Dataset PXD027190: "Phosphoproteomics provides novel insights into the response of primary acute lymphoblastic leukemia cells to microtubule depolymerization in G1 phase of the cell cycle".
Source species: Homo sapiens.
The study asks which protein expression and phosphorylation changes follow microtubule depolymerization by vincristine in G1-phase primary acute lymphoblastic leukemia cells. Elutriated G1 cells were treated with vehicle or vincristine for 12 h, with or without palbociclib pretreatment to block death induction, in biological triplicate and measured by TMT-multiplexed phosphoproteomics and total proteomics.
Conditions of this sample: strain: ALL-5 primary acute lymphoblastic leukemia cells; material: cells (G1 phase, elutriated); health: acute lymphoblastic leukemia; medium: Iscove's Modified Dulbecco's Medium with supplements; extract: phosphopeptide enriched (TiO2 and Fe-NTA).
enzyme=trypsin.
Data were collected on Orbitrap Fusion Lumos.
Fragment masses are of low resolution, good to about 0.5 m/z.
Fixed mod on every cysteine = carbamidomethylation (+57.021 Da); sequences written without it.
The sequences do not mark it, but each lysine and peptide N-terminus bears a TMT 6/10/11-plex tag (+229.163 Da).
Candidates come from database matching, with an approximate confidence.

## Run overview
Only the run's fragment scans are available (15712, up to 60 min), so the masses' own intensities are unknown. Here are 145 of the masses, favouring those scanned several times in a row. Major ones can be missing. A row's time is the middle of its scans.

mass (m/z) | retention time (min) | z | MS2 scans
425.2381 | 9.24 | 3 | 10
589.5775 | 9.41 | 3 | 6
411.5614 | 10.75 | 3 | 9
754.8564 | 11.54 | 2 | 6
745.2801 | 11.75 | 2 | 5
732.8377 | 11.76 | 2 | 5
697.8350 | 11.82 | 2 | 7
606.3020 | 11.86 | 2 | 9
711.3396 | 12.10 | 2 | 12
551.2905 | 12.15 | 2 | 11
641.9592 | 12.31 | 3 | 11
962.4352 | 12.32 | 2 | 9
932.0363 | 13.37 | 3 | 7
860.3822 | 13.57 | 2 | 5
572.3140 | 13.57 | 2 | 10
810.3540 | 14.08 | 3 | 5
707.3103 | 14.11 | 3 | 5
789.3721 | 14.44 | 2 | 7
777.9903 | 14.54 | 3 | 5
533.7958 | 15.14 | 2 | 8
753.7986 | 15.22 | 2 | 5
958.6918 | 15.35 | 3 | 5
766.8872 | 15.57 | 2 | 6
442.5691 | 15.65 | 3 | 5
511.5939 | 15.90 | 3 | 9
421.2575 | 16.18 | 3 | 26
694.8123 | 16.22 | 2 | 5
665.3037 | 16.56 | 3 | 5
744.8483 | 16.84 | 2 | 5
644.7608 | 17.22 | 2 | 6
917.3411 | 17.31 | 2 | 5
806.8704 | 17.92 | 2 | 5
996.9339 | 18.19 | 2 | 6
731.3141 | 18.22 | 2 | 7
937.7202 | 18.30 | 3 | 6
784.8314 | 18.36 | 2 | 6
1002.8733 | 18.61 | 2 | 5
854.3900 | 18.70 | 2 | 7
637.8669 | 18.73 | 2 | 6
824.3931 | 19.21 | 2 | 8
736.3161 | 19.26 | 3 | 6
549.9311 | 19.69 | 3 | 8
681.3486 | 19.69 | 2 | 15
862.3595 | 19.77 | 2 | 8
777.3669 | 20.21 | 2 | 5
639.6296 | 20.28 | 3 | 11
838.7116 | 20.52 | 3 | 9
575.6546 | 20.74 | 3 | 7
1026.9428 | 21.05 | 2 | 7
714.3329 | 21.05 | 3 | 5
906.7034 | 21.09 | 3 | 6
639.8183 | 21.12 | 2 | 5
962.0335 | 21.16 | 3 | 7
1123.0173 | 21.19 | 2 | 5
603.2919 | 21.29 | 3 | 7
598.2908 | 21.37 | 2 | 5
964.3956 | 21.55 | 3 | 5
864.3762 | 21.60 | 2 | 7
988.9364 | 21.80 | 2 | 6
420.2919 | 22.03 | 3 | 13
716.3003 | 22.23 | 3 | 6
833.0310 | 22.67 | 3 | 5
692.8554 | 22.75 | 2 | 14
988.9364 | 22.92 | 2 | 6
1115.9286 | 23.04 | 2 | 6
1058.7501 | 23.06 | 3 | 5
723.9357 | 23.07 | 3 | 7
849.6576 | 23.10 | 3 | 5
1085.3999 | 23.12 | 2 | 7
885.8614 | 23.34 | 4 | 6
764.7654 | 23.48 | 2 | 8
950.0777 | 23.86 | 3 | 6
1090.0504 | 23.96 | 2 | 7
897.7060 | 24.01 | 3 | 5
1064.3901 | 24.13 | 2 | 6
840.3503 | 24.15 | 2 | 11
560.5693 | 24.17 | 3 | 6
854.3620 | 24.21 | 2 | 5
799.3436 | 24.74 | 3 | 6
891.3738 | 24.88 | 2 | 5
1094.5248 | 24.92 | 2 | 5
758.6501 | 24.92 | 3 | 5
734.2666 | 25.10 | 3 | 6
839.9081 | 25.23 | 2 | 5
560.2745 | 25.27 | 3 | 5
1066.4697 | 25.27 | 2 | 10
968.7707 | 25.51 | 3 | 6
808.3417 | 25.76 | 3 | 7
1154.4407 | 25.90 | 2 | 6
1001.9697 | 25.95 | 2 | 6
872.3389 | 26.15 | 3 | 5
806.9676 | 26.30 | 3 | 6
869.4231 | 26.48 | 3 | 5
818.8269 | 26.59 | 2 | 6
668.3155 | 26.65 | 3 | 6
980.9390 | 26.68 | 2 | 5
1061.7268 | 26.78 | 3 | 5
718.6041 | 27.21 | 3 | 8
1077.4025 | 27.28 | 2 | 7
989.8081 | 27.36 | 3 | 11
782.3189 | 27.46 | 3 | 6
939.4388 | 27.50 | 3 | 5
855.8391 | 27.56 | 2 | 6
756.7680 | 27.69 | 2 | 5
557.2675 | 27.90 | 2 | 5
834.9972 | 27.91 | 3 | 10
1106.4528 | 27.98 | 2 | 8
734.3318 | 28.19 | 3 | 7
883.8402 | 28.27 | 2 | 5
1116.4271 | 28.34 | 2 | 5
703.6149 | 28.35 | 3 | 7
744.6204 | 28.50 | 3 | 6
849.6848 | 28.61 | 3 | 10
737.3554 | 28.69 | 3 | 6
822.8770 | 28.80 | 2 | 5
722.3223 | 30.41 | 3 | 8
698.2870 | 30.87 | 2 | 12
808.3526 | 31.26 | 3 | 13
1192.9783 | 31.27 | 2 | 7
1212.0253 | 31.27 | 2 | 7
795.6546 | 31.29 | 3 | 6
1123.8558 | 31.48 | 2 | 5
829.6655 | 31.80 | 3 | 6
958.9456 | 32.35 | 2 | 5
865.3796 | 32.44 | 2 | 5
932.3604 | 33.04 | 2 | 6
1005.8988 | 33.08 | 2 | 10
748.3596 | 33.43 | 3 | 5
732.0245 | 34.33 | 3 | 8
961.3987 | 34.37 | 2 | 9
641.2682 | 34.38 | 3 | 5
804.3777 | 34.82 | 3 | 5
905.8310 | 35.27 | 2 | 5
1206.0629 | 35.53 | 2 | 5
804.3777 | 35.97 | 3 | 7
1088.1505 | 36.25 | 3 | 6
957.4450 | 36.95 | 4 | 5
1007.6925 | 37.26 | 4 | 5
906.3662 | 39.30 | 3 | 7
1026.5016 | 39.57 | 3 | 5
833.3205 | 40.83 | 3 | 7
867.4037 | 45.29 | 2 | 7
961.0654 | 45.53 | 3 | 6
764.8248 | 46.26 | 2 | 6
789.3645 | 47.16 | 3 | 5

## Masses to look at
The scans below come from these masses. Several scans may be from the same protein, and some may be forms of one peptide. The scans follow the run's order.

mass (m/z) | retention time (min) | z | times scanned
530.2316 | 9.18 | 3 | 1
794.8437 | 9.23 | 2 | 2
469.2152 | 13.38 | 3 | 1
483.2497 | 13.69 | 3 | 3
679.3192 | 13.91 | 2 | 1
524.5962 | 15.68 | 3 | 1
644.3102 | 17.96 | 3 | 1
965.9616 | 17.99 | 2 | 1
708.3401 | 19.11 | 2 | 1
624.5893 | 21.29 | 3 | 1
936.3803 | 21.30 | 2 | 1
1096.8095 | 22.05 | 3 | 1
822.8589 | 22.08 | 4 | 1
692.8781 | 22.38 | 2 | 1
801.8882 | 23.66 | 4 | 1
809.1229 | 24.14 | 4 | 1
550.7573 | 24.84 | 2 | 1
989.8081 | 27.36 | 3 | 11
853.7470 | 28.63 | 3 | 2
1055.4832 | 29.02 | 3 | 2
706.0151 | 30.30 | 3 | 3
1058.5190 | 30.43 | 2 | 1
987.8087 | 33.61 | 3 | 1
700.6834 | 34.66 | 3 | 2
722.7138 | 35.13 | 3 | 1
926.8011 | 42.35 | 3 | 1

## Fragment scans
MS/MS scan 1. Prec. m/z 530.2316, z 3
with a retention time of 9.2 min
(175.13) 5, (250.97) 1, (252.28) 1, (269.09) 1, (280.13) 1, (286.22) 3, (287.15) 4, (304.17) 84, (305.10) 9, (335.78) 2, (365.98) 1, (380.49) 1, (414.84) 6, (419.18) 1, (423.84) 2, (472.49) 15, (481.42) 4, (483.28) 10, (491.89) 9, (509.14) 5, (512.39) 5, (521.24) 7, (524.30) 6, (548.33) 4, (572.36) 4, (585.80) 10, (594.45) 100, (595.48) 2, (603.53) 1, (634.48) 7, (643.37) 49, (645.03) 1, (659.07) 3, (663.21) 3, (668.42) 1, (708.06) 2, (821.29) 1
Sequence: RNTS[+79.9663]ASDEDER
ID confidence: fair, 75%
Not ruled out: RNTSAS[+79.9663]DEDER, speculative, 15%; RNT[+79.9663]SASDEDER, speculative, 5%
The peaks do not settle the modification site.
Protein: Leucine-rich repeat flightless-interacting protein 1 (LRRFIP1, Q32MZ4)
Identified fragments under the best match:
175.13 y1
286.22 y2-H2O
287.15 y2-NH3
304.17 y2
335.78 b4-H3PO4^2
414.84 b6-H3PO4^2
472.49 b7-H3PO4^2
483.28 b2-NH3
512.39 b7-H2O^2
521.24 b7^2
524.30 parent-H2O^3
548.33 y4
585.80 b8^2
594.45 b9-H3PO4^2
634.48 b9-H2O^2
643.37 b9^2
659.07 b10-H3PO4^2
663.21 y5
708.06 b10^2

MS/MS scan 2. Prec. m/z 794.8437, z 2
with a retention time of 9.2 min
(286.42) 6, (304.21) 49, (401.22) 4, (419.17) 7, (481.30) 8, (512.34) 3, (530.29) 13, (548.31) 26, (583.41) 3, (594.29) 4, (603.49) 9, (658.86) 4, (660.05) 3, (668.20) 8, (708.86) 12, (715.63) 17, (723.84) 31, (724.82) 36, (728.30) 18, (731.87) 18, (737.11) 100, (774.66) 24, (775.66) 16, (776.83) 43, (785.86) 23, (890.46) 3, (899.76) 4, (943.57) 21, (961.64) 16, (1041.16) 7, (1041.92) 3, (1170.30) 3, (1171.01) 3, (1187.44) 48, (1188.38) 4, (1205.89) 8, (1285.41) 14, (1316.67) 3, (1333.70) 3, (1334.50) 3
Sequence: RNTS[+79.9663]ASDEDER
ID confidence: tentative, 45%
Not ruled out: RNTSAS[+79.9663]DEDER, tentative, 40%; RNT[+79.9663]SASDEDER, speculative, 10%
The peaks do not settle the modification site.
Protein: Leucine-rich repeat flightless-interacting protein 1 (LRRFIP1, Q32MZ4)
Identified fragments under the best match:
304.21 y2
401.22 y3-H2O
419.17 y3
530.29 y4-H2O
548.31 y4
583.41 b3-H2O
594.29 b9-H3PO4^2
658.86 b10-H3PO4^2
785.86 parent-H2O^2
890.46 y8-H3PO4
943.57 b7-H3PO4
1170.30 b8
1187.44 b9-H3PO4
1188.38 b9-H3PO4+i
1285.41 b9
1316.67 b10-H3PO4

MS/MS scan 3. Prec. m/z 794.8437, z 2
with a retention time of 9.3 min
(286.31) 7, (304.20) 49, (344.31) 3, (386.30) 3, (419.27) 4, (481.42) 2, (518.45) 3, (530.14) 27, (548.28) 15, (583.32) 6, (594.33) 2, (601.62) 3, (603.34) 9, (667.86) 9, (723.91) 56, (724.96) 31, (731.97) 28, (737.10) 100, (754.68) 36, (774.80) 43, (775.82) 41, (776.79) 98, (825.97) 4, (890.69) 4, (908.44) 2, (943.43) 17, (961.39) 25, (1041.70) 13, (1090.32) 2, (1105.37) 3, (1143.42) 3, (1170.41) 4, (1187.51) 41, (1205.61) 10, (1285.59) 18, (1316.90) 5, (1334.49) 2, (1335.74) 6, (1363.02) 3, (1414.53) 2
Sequence: RNTS[+79.9663]ASDEDER
ID confidence: tentative, 50%
Not ruled out: RNTSAS[+79.9663]DEDER, speculative, 30%; RNT[+79.9663]SASDEDER, speculative, 15%
The peaks do not settle the modification site.
Protein: Leucine-rich repeat flightless-interacting protein 1 (LRRFIP1, Q32MZ4)
Identified fragments under the best match:
286.31 y2-H2O
304.20 y2
386.30 b1
419.27 y3
530.14 y4-H2O
548.28 y4
583.32 b3-H2O
594.33 b9-H3PO4^2
908.44 b6-H2O
943.43 b7-H3PO4
1041.70 b7
1105.37 y10-H3PO4
1170.41 b8
1187.51 b9-H3PO4
1285.59 b9
1414.53 b10

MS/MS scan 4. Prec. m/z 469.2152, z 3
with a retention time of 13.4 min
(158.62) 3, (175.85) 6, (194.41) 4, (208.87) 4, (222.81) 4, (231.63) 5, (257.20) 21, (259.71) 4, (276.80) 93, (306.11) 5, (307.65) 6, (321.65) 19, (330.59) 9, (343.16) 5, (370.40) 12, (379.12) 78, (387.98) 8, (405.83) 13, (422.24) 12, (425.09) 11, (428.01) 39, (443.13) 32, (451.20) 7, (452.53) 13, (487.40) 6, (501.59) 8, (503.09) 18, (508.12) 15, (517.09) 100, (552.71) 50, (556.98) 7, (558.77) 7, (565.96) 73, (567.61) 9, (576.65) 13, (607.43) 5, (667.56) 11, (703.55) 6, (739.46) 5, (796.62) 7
Sequence: RGS[+79.9663]EDFETR
ID confidence: firm, 99%
Not ruled out: -
Protein: BCLAF1 and THRAP3 family member 3 (BCLAF3, A2AJT9)
Identified fragments:
276.80 y4^2
306.11 b3^2
321.65 b4-H3PO4^2
370.40 b4^2
379.12 b5-H3PO4^2
428.01 b5^2
452.53 b6-H3PO4^2
501.59 b6^2
517.09 b7-H3PO4^2
552.71 y4
556.98 b7-H2O^2
565.96 b7^2
567.61 b8-H3PO4^2
607.43 b8-H2O^2
667.56 y5
739.46 b4
796.62 y6

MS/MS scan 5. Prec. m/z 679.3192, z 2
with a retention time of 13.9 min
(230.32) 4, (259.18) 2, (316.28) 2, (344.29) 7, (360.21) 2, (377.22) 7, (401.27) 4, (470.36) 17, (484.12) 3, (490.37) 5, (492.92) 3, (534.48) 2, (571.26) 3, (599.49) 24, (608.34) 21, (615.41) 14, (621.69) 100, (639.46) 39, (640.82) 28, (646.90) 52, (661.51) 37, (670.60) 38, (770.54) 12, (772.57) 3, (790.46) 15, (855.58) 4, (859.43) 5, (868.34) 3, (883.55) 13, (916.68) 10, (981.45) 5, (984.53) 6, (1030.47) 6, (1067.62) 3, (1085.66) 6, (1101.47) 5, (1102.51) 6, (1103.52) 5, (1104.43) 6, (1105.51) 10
Sequence: NGS[+79.9663]EGNITTR
ID confidence: firm, 99%
Not ruled out: -
Protein: Homeobox protein cut-like 1 (CUX1, P39880)
Identified fragments:
259.18 y2-NH3
316.28 a1
344.29 b1
360.21 y3-NH3
377.22 y3
401.27 b2
470.36 b3-H3PO4
490.37 y4
599.49 b4-H3PO4
661.51 y6
670.60 parent-H2O^2
770.54 b6-H3PO4
772.57 y7-H2O
790.46 y7
859.43 y8-H3PO4
868.34 b6
883.55 b7-H3PO4
916.68 y9-H3PO4
981.45 b7
984.53 b8-H3PO4
1085.66 b9-H3PO4

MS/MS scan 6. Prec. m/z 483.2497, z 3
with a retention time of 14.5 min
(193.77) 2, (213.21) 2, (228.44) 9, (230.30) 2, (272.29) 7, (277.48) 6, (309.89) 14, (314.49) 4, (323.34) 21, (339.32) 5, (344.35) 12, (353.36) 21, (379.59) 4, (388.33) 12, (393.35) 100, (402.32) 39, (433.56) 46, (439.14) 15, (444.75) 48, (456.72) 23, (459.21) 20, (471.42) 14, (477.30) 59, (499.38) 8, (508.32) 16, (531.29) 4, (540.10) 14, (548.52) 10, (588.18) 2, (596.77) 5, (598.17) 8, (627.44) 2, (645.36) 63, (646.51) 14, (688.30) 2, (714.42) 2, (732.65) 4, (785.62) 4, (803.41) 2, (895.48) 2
Sequence: RS[+79.9663]YSPDGK
ID confidence: good, 90%
Not ruled out: RSYS[+79.9663]PDGK, speculative, 5%
The peaks do not settle the modification site.
Protein: Matrin-3 (MATR3, P43243)
Identified fragments under the best match:
193.77 b1^2
228.44 b2-H3PO4^2
277.48 b2^2
309.89 b3-H3PO4^2
314.49 y4-H2O^2
323.34 y4^2
353.36 b4-H3PO4^2
393.35 b4-H2O^2
402.32 b4^2
433.56 y2
459.21 b6-H3PO4^2
477.30 parent-H2O^3
499.38 b6-H2O^2
508.32 b6^2
548.52 y3
627.44 y4-H2O
645.36 y4
646.51 y4+i
732.65 y5
785.62 b4-H2O
803.41 b4
895.48 y6

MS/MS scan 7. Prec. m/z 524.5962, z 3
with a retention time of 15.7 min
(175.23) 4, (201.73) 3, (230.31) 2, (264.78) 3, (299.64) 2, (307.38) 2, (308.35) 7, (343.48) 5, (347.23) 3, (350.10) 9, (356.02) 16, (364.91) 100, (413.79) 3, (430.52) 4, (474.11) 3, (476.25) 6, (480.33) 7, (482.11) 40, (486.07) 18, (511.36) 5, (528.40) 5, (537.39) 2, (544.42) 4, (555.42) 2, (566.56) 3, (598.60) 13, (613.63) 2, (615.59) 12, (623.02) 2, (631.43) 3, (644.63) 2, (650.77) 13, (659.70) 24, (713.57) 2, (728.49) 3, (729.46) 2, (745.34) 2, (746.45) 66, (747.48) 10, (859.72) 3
Sequence: ISNSDLSGS[+79.9663]ARR
ID confidence: fair, 65%
Not ruled out: ISNSDLS[+79.9663]GSARR, speculative, 35%
The peaks do not settle the modification site.
Protein: Homeobox protein cut-like 1 (CUX1, P39880)
Identified fragments under the best match:
175.23 y1
201.73 y3^2
264.78 y5-H3PO4^2
308.35 y6-H3PO4^2
343.48 b1
364.91 y7-H3PO4^2
413.79 y7^2
528.40 y5-H3PO4
544.42 b3
566.56 y11-H3PO4^2
615.59 y11^2
631.43 b4
650.77 b11-H3PO4^2
746.45 b5
747.48 b5+i

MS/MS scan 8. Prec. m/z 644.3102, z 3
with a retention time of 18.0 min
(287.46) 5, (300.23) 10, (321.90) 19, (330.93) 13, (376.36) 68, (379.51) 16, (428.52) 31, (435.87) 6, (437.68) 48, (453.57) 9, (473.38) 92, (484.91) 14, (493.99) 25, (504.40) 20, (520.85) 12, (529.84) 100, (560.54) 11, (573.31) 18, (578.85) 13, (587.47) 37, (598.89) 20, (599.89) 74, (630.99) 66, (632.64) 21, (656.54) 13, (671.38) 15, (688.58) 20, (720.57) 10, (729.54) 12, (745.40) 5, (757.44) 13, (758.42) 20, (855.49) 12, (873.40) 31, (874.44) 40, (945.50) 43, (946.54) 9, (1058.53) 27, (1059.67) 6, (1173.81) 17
Sequence: SDQQGEALDSS[+79.9663]QK
ID confidence: firm, 98%
Not ruled out: -
Protein: Leucine-rich repeat flightless-interacting protein 1 (LRRFIP1, Q32MZ4)
Identified fragments:
287.46 y3-H3PO4^2
330.93 y4-H3PO4^2
376.36 y1
437.68 b6^2
473.38 b7^2
484.91 y6-H2O^2
493.99 y6^2
504.40 y2
573.31 y3-H3PO4 or y9-H3PO4^2
587.47 b9^2
630.99 b10^2
671.38 y3
729.54 b12-H3PO4^2
745.40 b5
758.42 y4
855.49 y5-H2O
873.40 y5
874.44 b6
945.50 b7
946.54 b7+i
1058.53 b8
1059.67 b8+i

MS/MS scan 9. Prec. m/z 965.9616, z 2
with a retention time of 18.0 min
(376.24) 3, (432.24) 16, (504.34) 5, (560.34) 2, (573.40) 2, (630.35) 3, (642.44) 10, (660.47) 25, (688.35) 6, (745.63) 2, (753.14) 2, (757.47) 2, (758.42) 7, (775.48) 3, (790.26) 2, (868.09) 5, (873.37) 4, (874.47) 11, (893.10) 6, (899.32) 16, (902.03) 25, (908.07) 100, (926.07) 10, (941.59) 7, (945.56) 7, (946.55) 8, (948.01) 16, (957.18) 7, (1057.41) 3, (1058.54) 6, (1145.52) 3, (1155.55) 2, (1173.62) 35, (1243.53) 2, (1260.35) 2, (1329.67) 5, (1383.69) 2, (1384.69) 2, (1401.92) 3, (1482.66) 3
The same neutral mass as scan 8, at another charge and at about the same time. Recurring here: scan 8's b6, b7, b8, y1, y2, y4 and y5.
Sequence: SDQQGEALDSS[+79.9663]QK
ID confidence: firm, 98%
Not ruled out: -
Protein: Leucine-rich repeat flightless-interacting protein 1 (LRRFIP1, Q32MZ4)
Identified fragments:
376.24 y1
432.24 b2
504.34 y2
560.34 b3
573.40 y3-H3PO4
660.47 y4-H3PO4
688.35 b4
758.42 y4
775.48 y5-H3PO4
873.37 y5
874.47 b6
945.56 b7
957.18 parent-H2O^2
1057.41 y7
1058.54 b8
1155.55 b9-H2O
1173.62 b9
1329.67 b11-H3PO4
1401.92 y11-H3PO4
1482.66 y11-NH3

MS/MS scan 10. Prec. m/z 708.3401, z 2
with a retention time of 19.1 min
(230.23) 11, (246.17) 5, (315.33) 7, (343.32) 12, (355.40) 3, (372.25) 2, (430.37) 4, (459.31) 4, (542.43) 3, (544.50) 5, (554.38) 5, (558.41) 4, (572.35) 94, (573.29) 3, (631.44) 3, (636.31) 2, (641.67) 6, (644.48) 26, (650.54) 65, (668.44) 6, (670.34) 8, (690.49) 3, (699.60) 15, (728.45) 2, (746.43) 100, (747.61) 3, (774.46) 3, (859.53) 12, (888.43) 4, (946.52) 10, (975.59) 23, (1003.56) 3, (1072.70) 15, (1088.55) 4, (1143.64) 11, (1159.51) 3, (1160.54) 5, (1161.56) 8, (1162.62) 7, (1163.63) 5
Sequence: ISNSDLSGS[+79.9663]AR
ID confidence: firm, 99%
Not ruled out: -
Protein: Homeobox protein cut-like 1 (CUX1, P39880)
Identified fragments:
230.23 y5-H3PO4^2
246.17 y2
343.32 b1
372.25 y4-H3PO4
430.37 b2
459.31 y5-H3PO4
544.50 b3
572.35 y6-H3PO4
573.29 y6-H3PO4+i
631.44 b4
670.34 y6
699.60 parent-H2O^2
728.45 b5-H2O
746.43 b5
747.61 b5+i
774.46 y8-H3PO4
859.53 b6
888.43 y9-H3PO4
946.52 b7
975.59 y10-H3PO4 or a8
1003.56 b8
1072.70 b9-H3PO4
1143.64 b10-H3PO4

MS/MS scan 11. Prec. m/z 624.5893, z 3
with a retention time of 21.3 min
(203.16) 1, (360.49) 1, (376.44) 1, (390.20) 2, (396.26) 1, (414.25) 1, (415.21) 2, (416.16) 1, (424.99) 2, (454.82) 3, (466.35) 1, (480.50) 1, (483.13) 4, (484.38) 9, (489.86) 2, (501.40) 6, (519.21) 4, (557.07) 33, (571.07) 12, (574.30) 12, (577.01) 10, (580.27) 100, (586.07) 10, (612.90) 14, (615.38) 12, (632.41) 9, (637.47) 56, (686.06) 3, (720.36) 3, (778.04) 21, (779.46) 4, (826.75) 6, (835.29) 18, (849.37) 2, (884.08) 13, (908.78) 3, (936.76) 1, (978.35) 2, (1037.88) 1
Sequence: ESEGFEEHVPS[+79.9663]DNS
ID confidence: good, 95%
Not ruled out: -
Protein: Protein yippee-like 5 (YPEL5, P62699)
Identified fragments:
454.82 b6^2
483.13 y8^2
484.38 y4-H2O
501.40 y5-H3PO4
519.21 b7^2
615.38 b4-NH3
632.41 b4
637.47 b9^2
686.06 b10^2
720.36 b11-H3PO4^2
778.04 b12-H3PO4^2
779.46 b5
826.75 b12^2
835.29 y7
884.08 b13^2

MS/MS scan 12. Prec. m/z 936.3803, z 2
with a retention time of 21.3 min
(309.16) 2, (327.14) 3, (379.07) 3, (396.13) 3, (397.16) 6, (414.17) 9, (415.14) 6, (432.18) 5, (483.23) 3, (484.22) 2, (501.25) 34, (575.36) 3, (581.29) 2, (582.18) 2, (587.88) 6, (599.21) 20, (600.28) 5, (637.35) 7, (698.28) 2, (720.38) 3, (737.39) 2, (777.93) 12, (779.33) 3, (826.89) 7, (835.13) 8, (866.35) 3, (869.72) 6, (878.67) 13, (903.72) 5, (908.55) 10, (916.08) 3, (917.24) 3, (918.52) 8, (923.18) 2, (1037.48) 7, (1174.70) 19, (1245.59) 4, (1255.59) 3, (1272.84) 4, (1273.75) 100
Sequence: ESEGFEEHVPS[+79.9663]DNS
ID confidence: good, 90%
Not ruled out: ESEGFEEHVPSDNS[+79.9663], speculative, 10%
The peaks do not settle the modification site.
Protein: Protein yippee-like 5 (YPEL5, P62699)
Identified fragments under the best match:
501.25 y5-H3PO4
575.36 b3
581.29 y5-H2O
599.21 y5
698.28 y6
720.38 b11-H3PO4^2
737.39 y7-H3PO4
777.93 b12-H3PO4^2
779.33 b5
866.35 y8-H3PO4
908.55 b6
1037.48 b7
1174.70 b8
1245.59 a9
1255.59 b9-H2O
1273.75 b9

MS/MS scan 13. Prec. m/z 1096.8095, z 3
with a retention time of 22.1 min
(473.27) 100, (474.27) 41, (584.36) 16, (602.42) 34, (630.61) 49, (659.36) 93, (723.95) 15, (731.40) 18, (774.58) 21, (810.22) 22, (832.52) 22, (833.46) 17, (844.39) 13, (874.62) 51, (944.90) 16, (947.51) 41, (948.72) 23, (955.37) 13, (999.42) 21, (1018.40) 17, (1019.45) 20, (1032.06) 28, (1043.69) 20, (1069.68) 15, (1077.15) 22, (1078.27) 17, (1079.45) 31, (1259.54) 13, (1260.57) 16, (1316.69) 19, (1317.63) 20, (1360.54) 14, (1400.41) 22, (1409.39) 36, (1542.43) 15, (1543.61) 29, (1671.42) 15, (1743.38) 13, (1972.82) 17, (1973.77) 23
Sequence: AAPSSEGDS[+79.9663]CDGVEATEGPGSADTEEPK
ID confidence: speculative, 35%
Not ruled out: AAPSS[+79.9663]EGDSCDGVEATEGPGSADTEEPK, speculative, 25%; AAPS[+79.9663]SEGDSCDGVEATEGPGSADTEEPK, speculative, 25%; something else, speculative, 15%
The peaks do not settle the modification site.
Protein: Homeobox protein cut-like 1 (CUX1, P39880)
Identified fragments under the best match:
473.27 y2
474.27 y2+i
584.36 y3-H2O
602.42 y3
630.61 y10^2
731.40 y4
832.52 y5
947.51 y6
1043.69 b20-H3PO4^2
1316.69 y11
1972.82 b17
1973.77 b17+i

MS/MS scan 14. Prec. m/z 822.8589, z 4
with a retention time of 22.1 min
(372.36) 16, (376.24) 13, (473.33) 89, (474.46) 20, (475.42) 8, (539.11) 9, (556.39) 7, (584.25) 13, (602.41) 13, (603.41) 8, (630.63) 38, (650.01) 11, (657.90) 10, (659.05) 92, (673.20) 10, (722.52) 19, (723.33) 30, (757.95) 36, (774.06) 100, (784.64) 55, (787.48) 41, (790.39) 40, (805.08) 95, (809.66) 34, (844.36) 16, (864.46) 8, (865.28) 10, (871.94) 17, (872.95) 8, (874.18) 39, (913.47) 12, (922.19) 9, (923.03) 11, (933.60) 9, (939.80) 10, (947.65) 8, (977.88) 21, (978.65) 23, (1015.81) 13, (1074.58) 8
Sequence: AAPSSEGDS[+79.9663]CDGVEATEGPGSADTEEPK
ID confidence: tentative, 40%
Not ruled out: AAPSS[+79.9663]EGDSCDGVEATEGPGSADTEEPK, speculative, 25%; AAPS[+79.9663]SEGDSCDGVEATEGPGSADTEEPK, speculative, 20%
The peaks do not settle the modification site.
Protein: Homeobox protein cut-like 1 (CUX1, P39880)
Identified fragments under the best match:
372.36 b2
376.24 y1
473.33 y2
474.46 y2+i
556.39 b4
602.41 y3
630.63 y10^2
659.05 y11^2
774.06 y13^2
787.48 b14-H3PO4^2
809.66 y14^2
871.94 b15^2
874.18 y15^2
913.47 b16-H2O^2
922.19 b16^2
947.65 y6
977.88 b17-H2O^2
1015.81 b18^2

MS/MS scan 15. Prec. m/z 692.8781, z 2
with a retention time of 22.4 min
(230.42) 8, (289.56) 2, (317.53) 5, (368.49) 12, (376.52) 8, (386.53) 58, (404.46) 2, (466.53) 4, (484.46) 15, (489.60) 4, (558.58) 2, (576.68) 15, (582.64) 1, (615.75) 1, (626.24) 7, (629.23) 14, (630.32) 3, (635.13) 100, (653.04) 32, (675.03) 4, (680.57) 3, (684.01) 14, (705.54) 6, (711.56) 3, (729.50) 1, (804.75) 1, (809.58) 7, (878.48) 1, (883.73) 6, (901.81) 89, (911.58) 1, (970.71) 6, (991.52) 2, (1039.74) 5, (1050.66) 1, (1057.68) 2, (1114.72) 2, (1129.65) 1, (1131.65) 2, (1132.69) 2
Sequence: SS[+79.9663]PVESLK
ID confidence: firm, 98%
Not ruled out: -
Protein: Eukaryotic translation initiation factor 4E transporter (EIF4ENIF1, Q9NRA8)
Identified fragments:
289.56 a1
317.53 b1
376.52 y1
386.53 b2-H3PO4
466.53 b2-H2O
484.46 b2
489.60 y2
558.58 y3-H2O
576.68 y3
582.64 b4-H3PO4
680.57 b4
684.01 parent-H2O^2
705.54 y4
711.56 b5-H3PO4
809.58 b5
883.73 y6-H2O
901.81 y6
970.71 y7-H3PO4

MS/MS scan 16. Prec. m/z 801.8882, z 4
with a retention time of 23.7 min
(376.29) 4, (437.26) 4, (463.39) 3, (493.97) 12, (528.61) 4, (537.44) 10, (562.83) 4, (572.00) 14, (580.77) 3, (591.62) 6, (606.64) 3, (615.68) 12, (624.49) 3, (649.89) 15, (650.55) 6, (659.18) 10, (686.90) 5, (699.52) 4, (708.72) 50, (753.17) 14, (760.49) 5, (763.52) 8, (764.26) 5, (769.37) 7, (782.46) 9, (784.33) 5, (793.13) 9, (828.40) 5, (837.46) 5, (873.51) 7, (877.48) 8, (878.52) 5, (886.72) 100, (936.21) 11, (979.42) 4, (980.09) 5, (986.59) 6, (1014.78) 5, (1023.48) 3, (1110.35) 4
Sequence: ASEENLLSSSSVPSADRDSS[+79.9663]PTTNSK
ID confidence: tentative, 55%
Not ruled out: ASEENLLSSSSVPSADRDS[+79.9663]SPTTNSK, speculative, 15%; ASEENLLSSSSVPSADRDSSPTTNS[+79.9663]K, speculative, 5%; ASEENLLSSSSVPSADRDSSPTT[+79.9663]NSK, speculative, 5%; something else, speculative, 20%
The peaks do not settle the modification site.
Protein: Eukaryotic translation initiation factor 4E transporter (EIF4ENIF1, Q9NRA8), if the peptide is right
Identified fragments under the best match:
376.29 y1
463.39 y2
493.97 b7^2
537.44 b8^2
649.89 y17-H3PO4^3
760.49 b5
837.46 y14-H3PO4^2
873.51 b6
877.48 y14-H2O^2
886.72 y14^2
936.21 y15^2
979.42 y16^2
986.59 b7
1110.35 y19^2

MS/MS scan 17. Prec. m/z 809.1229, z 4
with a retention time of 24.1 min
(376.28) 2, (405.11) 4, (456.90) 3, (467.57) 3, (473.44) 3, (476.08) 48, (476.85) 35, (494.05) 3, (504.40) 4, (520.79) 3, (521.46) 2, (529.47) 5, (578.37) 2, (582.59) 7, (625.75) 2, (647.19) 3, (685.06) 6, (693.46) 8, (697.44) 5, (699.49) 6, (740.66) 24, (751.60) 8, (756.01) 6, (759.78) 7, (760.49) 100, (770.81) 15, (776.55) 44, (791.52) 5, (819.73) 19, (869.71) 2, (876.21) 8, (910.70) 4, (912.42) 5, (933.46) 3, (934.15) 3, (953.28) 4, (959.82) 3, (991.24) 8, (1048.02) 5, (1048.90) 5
Sequence: ALDS[+79.9663]NSLENDDLSAPGREPGHFNPESR
ID confidence: tentative, 45%
Not ruled out: ALDSNS[+79.9663]LENDDLSAPGREPGHFNPESR, tentative, 40%
The peaks do not settle the modification site.
Protein: Leucine-rich repeat flightless-interacting protein 1 (LRRFIP1, Q32MZ4)
Identified fragments under the best match:
529.47 b3
740.66 y13^2
819.73 y15^2
876.21 y16^2
912.42 b7-H3PO4
933.46 y17^2
991.24 y18^2
1048.02 y19^2

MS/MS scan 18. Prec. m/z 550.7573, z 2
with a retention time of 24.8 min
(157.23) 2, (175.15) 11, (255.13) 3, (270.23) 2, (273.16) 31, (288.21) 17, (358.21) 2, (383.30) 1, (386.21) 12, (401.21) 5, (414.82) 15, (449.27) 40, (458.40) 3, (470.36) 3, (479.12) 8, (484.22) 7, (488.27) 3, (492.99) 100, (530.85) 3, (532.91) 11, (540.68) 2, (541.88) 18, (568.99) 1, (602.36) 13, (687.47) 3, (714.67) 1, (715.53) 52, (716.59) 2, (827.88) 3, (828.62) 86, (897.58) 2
Sequence: EENLISS[+79.9663]
ID confidence: fair, 65%
Not ruled out: EENLLS[+79.9663]S, speculative, 25%; EENLIS[+79.9663]S, speculative, 10%
Protein: Eukaryotic translation initiation factor 4E transporter (EIF4ENIF1, Q9NRA8) (or a close relative)
Identified fragments under the best match:
175.15 y2-H3PO4
255.13 y2-H2O
273.16 y2
288.21 y3-H3PO4
386.21 y3
401.21 y4-H3PO4
470.36 b2-H2O
488.27 b2
541.88 parent-H2O^2
602.36 b3
687.47 a4
715.53 b4
716.59 b4+i
828.62 b5
897.58 b6-H2O

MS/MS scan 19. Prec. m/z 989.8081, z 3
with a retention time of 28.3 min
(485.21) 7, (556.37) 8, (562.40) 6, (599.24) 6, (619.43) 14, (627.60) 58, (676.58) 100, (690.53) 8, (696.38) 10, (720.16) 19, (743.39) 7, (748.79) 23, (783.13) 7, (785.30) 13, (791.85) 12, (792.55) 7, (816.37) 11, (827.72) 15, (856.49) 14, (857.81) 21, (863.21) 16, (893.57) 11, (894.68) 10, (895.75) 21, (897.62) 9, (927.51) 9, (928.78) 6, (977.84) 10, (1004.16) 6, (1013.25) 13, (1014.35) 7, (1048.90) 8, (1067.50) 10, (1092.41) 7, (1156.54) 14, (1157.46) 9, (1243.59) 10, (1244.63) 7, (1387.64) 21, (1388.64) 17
Sequence: unknown

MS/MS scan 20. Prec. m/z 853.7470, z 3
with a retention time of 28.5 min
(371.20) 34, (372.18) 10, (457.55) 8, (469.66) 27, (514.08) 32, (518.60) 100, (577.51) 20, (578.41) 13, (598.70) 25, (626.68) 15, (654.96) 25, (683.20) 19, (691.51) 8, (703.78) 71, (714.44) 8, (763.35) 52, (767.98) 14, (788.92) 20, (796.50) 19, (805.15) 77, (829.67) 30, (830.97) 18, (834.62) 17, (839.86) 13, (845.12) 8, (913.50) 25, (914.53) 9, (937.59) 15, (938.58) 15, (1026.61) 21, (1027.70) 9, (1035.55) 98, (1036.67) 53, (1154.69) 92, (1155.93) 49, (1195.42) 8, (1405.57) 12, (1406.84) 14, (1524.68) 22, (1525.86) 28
Sequence: QPDSGAQIQPLCPPPS[+79.9663]PGTFR
ID confidence: good, 90%
Not ruled out: QPDSGAQIQPLCPPPSPGT[+79.9663]FR, speculative, 5%
The peaks do not settle the modification site.
Protein: Isoform 3 of Protein Niban 3 (NIBAN3, Q86XR2-3) (or a close relative)
Identified fragments under the best match:
457.55 b7^2
469.66 y8^2 or y9-H3PO4^2
514.08 b8^2
518.60 y9^2
577.51 y5
598.70 y10^2
626.68 b10^2
654.96 y11^2
683.20 b11^2
703.78 y12^2
714.44 b5
763.35 b12^2
913.50 b7
914.53 b7+i
937.59 y9-H3PO4
938.58 y8
1026.61 b8
1027.70 b8+i
1035.55 y9
1036.67 y9+i
1154.69 b9
1195.42 y10
1405.57 y12

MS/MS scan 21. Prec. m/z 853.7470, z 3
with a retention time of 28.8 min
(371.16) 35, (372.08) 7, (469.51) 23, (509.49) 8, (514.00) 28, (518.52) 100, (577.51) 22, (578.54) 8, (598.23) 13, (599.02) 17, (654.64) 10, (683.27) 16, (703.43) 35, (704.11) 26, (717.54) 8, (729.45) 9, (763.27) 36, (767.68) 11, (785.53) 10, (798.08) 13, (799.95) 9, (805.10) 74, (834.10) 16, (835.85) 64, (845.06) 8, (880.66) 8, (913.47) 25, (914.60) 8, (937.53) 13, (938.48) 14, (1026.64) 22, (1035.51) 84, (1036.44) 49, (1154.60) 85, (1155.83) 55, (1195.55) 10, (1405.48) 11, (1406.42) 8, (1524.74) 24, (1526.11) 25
The same precursor as scan 20 and at about the same time. Recurring here: scan 20's b11^2, b12^2, y8, y9, y9^2, y10, y10^2 and y12^2.
Sequence: QPDSGAQIQPLCPPPS[+79.9663]PGTFR
ID confidence: good, 95%
Not ruled out: QPDSGAQIQPLCPPPSPGT[+79.9663]FR, speculative, 5%
The peaks do not settle the modification site.
Protein: Isoform 3 of Protein Niban 3 (NIBAN3, Q86XR2-3) (or a close relative)
Identified fragments under the best match:
509.49 y9-H2O^2
514.00 b8^2
518.52 y9^2
598.23 y10^2
654.64 y12-H3PO4^2 or y11^2
683.27 b11^2
703.43 y12^2
763.27 b12^2
767.68 y13^2
785.53 b6
913.47 b7
937.53 y9-H3PO4
938.48 y8
1026.64 b8
1035.51 y9
1036.44 y9+i
1154.60 b9
1195.55 y10
1524.74 b12

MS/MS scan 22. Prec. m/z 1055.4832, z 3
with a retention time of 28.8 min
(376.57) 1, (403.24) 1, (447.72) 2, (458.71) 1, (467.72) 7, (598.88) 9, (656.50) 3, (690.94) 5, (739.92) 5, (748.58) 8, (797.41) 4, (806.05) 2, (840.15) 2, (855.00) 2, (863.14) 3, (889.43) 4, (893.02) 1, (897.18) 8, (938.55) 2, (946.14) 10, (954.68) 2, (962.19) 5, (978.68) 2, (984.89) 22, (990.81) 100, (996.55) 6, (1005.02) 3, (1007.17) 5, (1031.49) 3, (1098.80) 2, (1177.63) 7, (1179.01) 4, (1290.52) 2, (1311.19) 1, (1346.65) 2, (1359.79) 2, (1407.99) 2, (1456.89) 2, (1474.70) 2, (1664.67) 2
Sequence: TSAAACAVTDLS[+79.9663]DDS[+79.9663]DFDEKAK
ID confidence: speculative, 35%
Not ruled out: TS[+79.9663]AAACAVTDLSDDS[+79.9663]DFDEKAK, speculative, 30%; T[+79.9663]SAAACAVTDLSDDS[+79.9663]DFDEKAK, speculative, 10%; TS[+79.9663]AAACAVTDLS[+79.9663]DDSDFDEKAK, speculative, 5%; something else, speculative, 20%
The peaks do not settle the modification site.
Protein: Something about silencing protein 10 (UTP3, Q9NQZ2), if the peptide is right
Identified fragments under the best match:
1031.49 y5-NH3
1290.52 b11
1359.79 b12-H3PO4
1474.70 b13-H3PO4

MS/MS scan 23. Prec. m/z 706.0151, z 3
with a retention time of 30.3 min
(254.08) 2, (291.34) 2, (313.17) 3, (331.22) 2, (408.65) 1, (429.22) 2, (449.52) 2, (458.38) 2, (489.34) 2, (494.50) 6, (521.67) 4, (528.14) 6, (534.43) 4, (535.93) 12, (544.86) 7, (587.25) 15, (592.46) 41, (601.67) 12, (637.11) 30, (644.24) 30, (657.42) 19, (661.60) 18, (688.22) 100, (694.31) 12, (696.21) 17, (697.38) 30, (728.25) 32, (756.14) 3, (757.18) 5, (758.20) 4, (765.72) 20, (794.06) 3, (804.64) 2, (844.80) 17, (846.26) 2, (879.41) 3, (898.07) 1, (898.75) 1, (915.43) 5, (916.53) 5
Sequence: NM[+15.9949]PGLSAATLASLGGTS[+79.9663]SR
ID confidence: tentative, 50%
Not ruled out: NM[+15.9949]PGLSAATLASLGGTSS[+79.9663]R, tentative, 40%; something else, speculative, 10%
The peaks do not settle the modification site.
Protein: Leucine-rich repeat flightless-interacting protein 1 (LRRFIP1, Q32MZ4)
Identified fragments under the best match:
331.22 y3-H3PO4
429.22 y3
458.38 y9^2
489.34 y5-H3PO4
535.93 b9-H2O^2
544.86 b9^2
587.25 y5
592.46 b10-H2O^2
601.67 b10^2
637.11 b11^2
644.24 y6
728.25 b13-H2O^2
765.72 b14^2
794.06 b15^2
844.80 b16^2
915.43 y9
916.53 b7

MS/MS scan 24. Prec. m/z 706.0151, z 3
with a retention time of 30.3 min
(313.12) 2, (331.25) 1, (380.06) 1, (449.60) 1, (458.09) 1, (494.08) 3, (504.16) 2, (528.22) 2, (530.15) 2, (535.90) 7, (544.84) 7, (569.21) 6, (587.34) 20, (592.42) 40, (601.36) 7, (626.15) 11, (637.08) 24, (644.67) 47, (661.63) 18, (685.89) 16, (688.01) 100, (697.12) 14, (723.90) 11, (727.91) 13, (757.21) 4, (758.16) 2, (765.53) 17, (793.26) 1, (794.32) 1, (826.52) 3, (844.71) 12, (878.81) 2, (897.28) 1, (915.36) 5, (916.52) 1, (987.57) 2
Sequence: NM[+15.9949]PGLSAATLASLGGTS[+79.9663]SR
ID confidence: tentative, 60%
Not ruled out: NM[+15.9949]PGLSAATLASLGGTSS[+79.9663]R, speculative, 35%; NM[+15.9949]PGLSAATLASLGGT[+79.9663]SSR, speculative, 5%
The peaks do not settle the modification site.
Protein: Leucine-rich repeat flightless-interacting protein 1 (LRRFIP1, Q32MZ4)
Identified fragments under the best match:
331.25 y3-H3PO4
530.15 y4
535.90 b9-H2O^2
544.84 b9^2
569.21 y5-H2O
587.34 y5
626.15 y6-H2O
637.08 b11^2
644.67 y6
826.52 y8-H2O
844.71 b16^2
915.36 y9
987.57 b8

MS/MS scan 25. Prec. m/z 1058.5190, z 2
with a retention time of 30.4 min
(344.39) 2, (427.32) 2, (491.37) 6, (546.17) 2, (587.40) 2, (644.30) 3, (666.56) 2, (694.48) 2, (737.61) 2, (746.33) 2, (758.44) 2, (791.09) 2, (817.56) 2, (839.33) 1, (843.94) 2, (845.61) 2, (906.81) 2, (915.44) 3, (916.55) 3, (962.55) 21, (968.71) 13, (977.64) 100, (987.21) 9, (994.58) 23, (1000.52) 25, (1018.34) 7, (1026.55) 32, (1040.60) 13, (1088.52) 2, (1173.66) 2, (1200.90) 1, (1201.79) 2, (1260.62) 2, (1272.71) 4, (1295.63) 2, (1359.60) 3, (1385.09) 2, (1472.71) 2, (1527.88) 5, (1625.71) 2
Sequence: NM[+15.9949]PGLSAATLASLGGTS[+79.9663]SR
ID confidence: tentative, 45%
Not ruled out: NM[+15.9949]PGLSAATLASLGGTSS[+79.9663]R, tentative, 40%; NM[+15.9949]PGLSAATLASLGGT[+79.9663]SSR, speculative, 15%
The peaks do not settle the modification site.
Protein: Leucine-rich repeat flightless-interacting protein 1 (LRRFIP1, Q32MZ4)
Identified fragments under the best match:
344.39 b1
491.37 b2
644.30 y6
746.33 y8-H3PO4
758.44 b5
817.56 y9-H3PO4
845.61 b6
915.44 y9
987.21 b8
1088.52 b9
1173.66 y13-H3PO4
1201.79 b10
1260.62 y14-H3PO4
1272.71 b11
1359.60 b12
1472.71 b13
1527.88 y17-H3PO4

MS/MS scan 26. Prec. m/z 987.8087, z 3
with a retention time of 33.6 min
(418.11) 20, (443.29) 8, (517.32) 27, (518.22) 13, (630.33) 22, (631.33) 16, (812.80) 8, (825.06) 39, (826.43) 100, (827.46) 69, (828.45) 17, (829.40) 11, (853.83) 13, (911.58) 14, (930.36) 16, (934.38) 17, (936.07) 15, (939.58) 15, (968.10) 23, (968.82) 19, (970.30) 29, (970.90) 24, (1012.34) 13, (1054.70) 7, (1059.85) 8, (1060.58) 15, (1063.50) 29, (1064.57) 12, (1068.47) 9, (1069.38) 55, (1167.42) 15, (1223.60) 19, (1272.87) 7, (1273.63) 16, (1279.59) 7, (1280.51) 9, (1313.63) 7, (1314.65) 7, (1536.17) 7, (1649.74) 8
Sequence: AAASM[+15.9949]GDTLSEQQLGDSDIPVIVY[+79.9663]R
ID confidence: good, 90%
Not ruled out: -
Protein: Arf-GAP with Rho-GAP domain, ANK repeat and PH domain-containing protein 1 (ARAP1, Q96P48)
Identified fragments:
418.11 y2
443.29 b3
517.32 y3
630.33 y4
825.06 b14^2
826.43 y6
827.46 y6+i
853.83 b15^2
939.58 y7
1012.34 b18^2
1054.70 y8
1063.50 b9
1064.57 b9+i
1068.47 b19^2
1223.60 b22^2
1272.87 b23^2
1279.59 b11
1313.63 y11
1314.65 y11+i

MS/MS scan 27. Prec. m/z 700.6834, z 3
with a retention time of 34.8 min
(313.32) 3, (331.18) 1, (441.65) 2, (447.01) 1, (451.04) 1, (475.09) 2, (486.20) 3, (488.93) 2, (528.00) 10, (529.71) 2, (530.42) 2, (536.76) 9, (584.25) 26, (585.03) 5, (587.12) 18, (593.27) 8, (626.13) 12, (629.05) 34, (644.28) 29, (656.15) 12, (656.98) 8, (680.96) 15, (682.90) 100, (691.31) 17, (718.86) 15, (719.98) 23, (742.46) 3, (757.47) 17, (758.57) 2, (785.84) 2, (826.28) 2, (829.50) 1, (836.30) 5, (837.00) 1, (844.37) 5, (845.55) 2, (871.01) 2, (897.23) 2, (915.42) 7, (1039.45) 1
Sequence: NMPGLSAATLASLGGTS[+79.9663]SR
ID confidence: fair, 70%
Not ruled out: NMPGLSAATLASLGGTSS[+79.9663]R, speculative, 25%
The peaks do not settle the modification site.
Protein: Leucine-rich repeat flightless-interacting protein 1 (LRRFIP1, Q32MZ4)
Identified fragments under the best match:
331.18 y3-H3PO4
475.09 b2
528.00 b9-H2O^2
530.42 y4
536.76 b9^2
584.25 b10-H2O^2
587.12 y5
593.27 b10^2
626.13 y6-H2O
629.05 b11^2
644.28 y6
719.98 b13-H2O^2
742.46 b5
757.47 y7 or b14^2
829.50 b6
844.37 y8
845.55 y8+i
871.01 b17-H3PO4^2
915.42 y9

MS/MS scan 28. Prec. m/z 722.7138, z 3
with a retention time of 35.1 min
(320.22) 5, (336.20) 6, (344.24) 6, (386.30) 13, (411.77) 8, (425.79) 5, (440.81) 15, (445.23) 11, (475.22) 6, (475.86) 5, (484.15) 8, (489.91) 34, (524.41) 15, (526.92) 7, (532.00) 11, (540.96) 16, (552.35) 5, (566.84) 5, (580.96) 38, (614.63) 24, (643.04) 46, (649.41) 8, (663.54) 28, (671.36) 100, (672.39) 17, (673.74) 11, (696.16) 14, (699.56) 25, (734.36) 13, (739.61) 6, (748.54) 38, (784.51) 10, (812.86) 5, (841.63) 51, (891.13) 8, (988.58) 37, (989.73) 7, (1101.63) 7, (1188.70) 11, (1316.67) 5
Sequence: RPS[+79.9663]SLQSLFGLPEAAGAR
ID confidence: tentative, 55%
Not ruled out: RPSS[+79.9663]LQSLFGLPEAAGAR, tentative, 45%
The peaks do not settle the modification site.
Protein: Homeobox protein cut-like 1 (CUX1, P39880)
Identified fragments under the best match:
320.22 b4-H3PO4^2
336.20 y7^2
386.30 b1
425.79 b5^2
440.81 b6-H3PO4^2
445.23 y5
484.15 b7-H3PO4^2
489.91 b6^2
524.41 b7-H2O^2
540.96 b8-H3PO4^2
552.35 b3-H3PO4
614.63 b9-H3PO4^2
643.04 b10-H3PO4^2
663.54 b9^2
671.36 y7
672.39 y7+i
699.56 b11-H3PO4^2
739.61 b11-H2O^2
748.54 b11^2
784.51 y8
812.86 b13-H3PO4^2
841.63 y9
891.13 y17^2
988.58 y10
989.73 y10+i
1101.63 y11
1188.70 y12
1316.67 y13

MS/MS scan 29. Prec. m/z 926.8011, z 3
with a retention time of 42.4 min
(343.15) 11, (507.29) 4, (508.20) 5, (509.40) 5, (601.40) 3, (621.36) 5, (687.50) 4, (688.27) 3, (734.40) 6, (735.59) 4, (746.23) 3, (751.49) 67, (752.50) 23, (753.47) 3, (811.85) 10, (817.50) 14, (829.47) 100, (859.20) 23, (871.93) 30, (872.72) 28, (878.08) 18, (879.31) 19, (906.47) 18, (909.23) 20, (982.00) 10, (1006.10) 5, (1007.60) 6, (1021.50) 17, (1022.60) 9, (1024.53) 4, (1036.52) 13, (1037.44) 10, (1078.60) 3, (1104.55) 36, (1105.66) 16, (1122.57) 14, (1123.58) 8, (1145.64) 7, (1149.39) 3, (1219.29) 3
Sequence: IPS[+79.9663]PIGFTPGPQQLLGDPFQGM[+15.9949]R
ID confidence: good, 90%
Not ruled out: -
Protein: Eukaryotic translation initiation factor 4E transporter (EIF4ENIF1, Q9NRA8)
Identified fragments:
343.15 b1
507.29 y4
687.50 b11^2
734.40 y6-NH3
751.49 b12^2 or y6
817.50 b5
871.93 b14^2
879.31 y16^2 or b15-H3PO4^2
906.47 y8-NH3
1021.50 b7
1022.60 b7+i
1024.53 b8-H3PO4
1036.52 y9
1037.44 y9+i
1104.55 b8-H2O
1105.66 b8-H2O+i
1122.57 b8
1123.58 b8+i

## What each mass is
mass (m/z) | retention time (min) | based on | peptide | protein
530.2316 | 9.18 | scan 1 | RNTS[+79.9663]ASDEDER (site uncertain) | LRRFIP1
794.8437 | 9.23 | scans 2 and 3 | RNTS[+79.9663]ASDEDER (site uncertain) | LRRFIP1
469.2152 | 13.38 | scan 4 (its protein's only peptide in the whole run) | RGS[+79.9663]EDFETR | BCLAF3 (rests on one peptide)
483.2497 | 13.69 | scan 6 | RS[+79.9663]YSPDGK (site uncertain) | MATR3
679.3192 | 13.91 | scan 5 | NGS[+79.9663]EGNITTR | CUX1
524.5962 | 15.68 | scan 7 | ISNSDLSGS[+79.9663]ARR (site uncertain) | CUX1
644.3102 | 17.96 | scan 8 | SDQQGEALDSS[+79.9663]QK | LRRFIP1
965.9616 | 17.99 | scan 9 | SDQQGEALDSS[+79.9663]QK | LRRFIP1
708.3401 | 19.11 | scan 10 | ISNSDLSGS[+79.9663]AR | CUX1
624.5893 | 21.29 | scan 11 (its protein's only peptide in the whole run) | ESEGFEEHVPS[+79.9663]DNS | YPEL5 (rests on one peptide)
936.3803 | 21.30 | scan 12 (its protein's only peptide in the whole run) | ESEGFEEHVPS[+79.9663]DNS (site uncertain) | YPEL5 (rests on one peptide)
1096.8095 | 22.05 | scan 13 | AAPSSEGDS[+79.9663]CDGVEATEGPGSADTEEPK (site uncertain) | CUX1
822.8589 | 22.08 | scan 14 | AAPSSEGDS[+79.9663]CDGVEATEGPGSADTEEPK (site uncertain) | CUX1
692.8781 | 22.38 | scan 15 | SS[+79.9663]PVESLK | EIF4ENIF1
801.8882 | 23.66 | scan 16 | ASEENLLSSSSVPSADRDSS[+79.9663]PTTNSK (uncertain) | EIF4ENIF1, if the peptide is right
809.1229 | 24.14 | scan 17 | ALDS[+79.9663]NSLENDDLSAPGREPGHFNPESR (site uncertain) | LRRFIP1
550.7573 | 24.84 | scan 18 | EENLISS[+79.9663] (site uncertain) | EIF4ENIF1 (or a close relative)
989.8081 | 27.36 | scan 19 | unassigned | -
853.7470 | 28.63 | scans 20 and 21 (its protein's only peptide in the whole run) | QPDSGAQIQPLCPPPS[+79.9663]PGTFR (site uncertain) | NIBAN3 (or a close relative) (rests on one peptide)
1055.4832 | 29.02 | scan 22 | TSAAACAVTDLS[+79.9663]DDS[+79.9663]DFDEKAK (only a guess) | UTP3, if the peptide is right
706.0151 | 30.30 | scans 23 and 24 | NM[+15.9949]PGLSAATLASLGGTS[+79.9663]SR (site uncertain) | LRRFIP1
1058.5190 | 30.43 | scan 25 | NM[+15.9949]PGLSAATLASLGGTS[+79.9663]SR (site uncertain) | LRRFIP1
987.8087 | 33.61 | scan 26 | AAASM[+15.9949]GDTLSEQQLGDSDIPVIVY[+79.9663]R | ARAP1
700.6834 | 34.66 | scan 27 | NMPGLSAATLASLGGTS[+79.9663]SR (site uncertain) | LRRFIP1
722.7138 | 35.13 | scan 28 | RPS[+79.9663]SLQSLFGLPEAAGAR (site uncertain) | CUX1
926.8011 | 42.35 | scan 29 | IPS[+79.9663]PIGFTPGPQQLLGDPFQGM[+15.9949]R | EIF4ENIF1

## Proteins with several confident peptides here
- Scans 1, 2, 3, 8, 9, 17, 23, 24, 25 and 27: 4 peptides of Leucine-rich repeat flightless-interacting protein 1 (LRRFIP1, Q32MZ4). These scans cover residues 63-73, 99-117, 555-567 and 763-789 of its 808 residues.
- Scans 5, 7, 10, 13, 14 and 28: 5 peptides of Homeobox protein cut-like 1 (CUX1, P39880). These scans cover residues 401-412, 650-659, 1329-1356 and 1452-1469 of its 1505 residues.
- Scans 15, 18 and 29: 3 peptides of Eukaryotic translation initiation factor 4E transporter (EIF4ENIF1, Q9NRA8). These scans cover residues 77-84, 585-607 and 735-741 of its 985 residues. 1 of the peptides could also come from a close relative. Scan 16 may belong here too.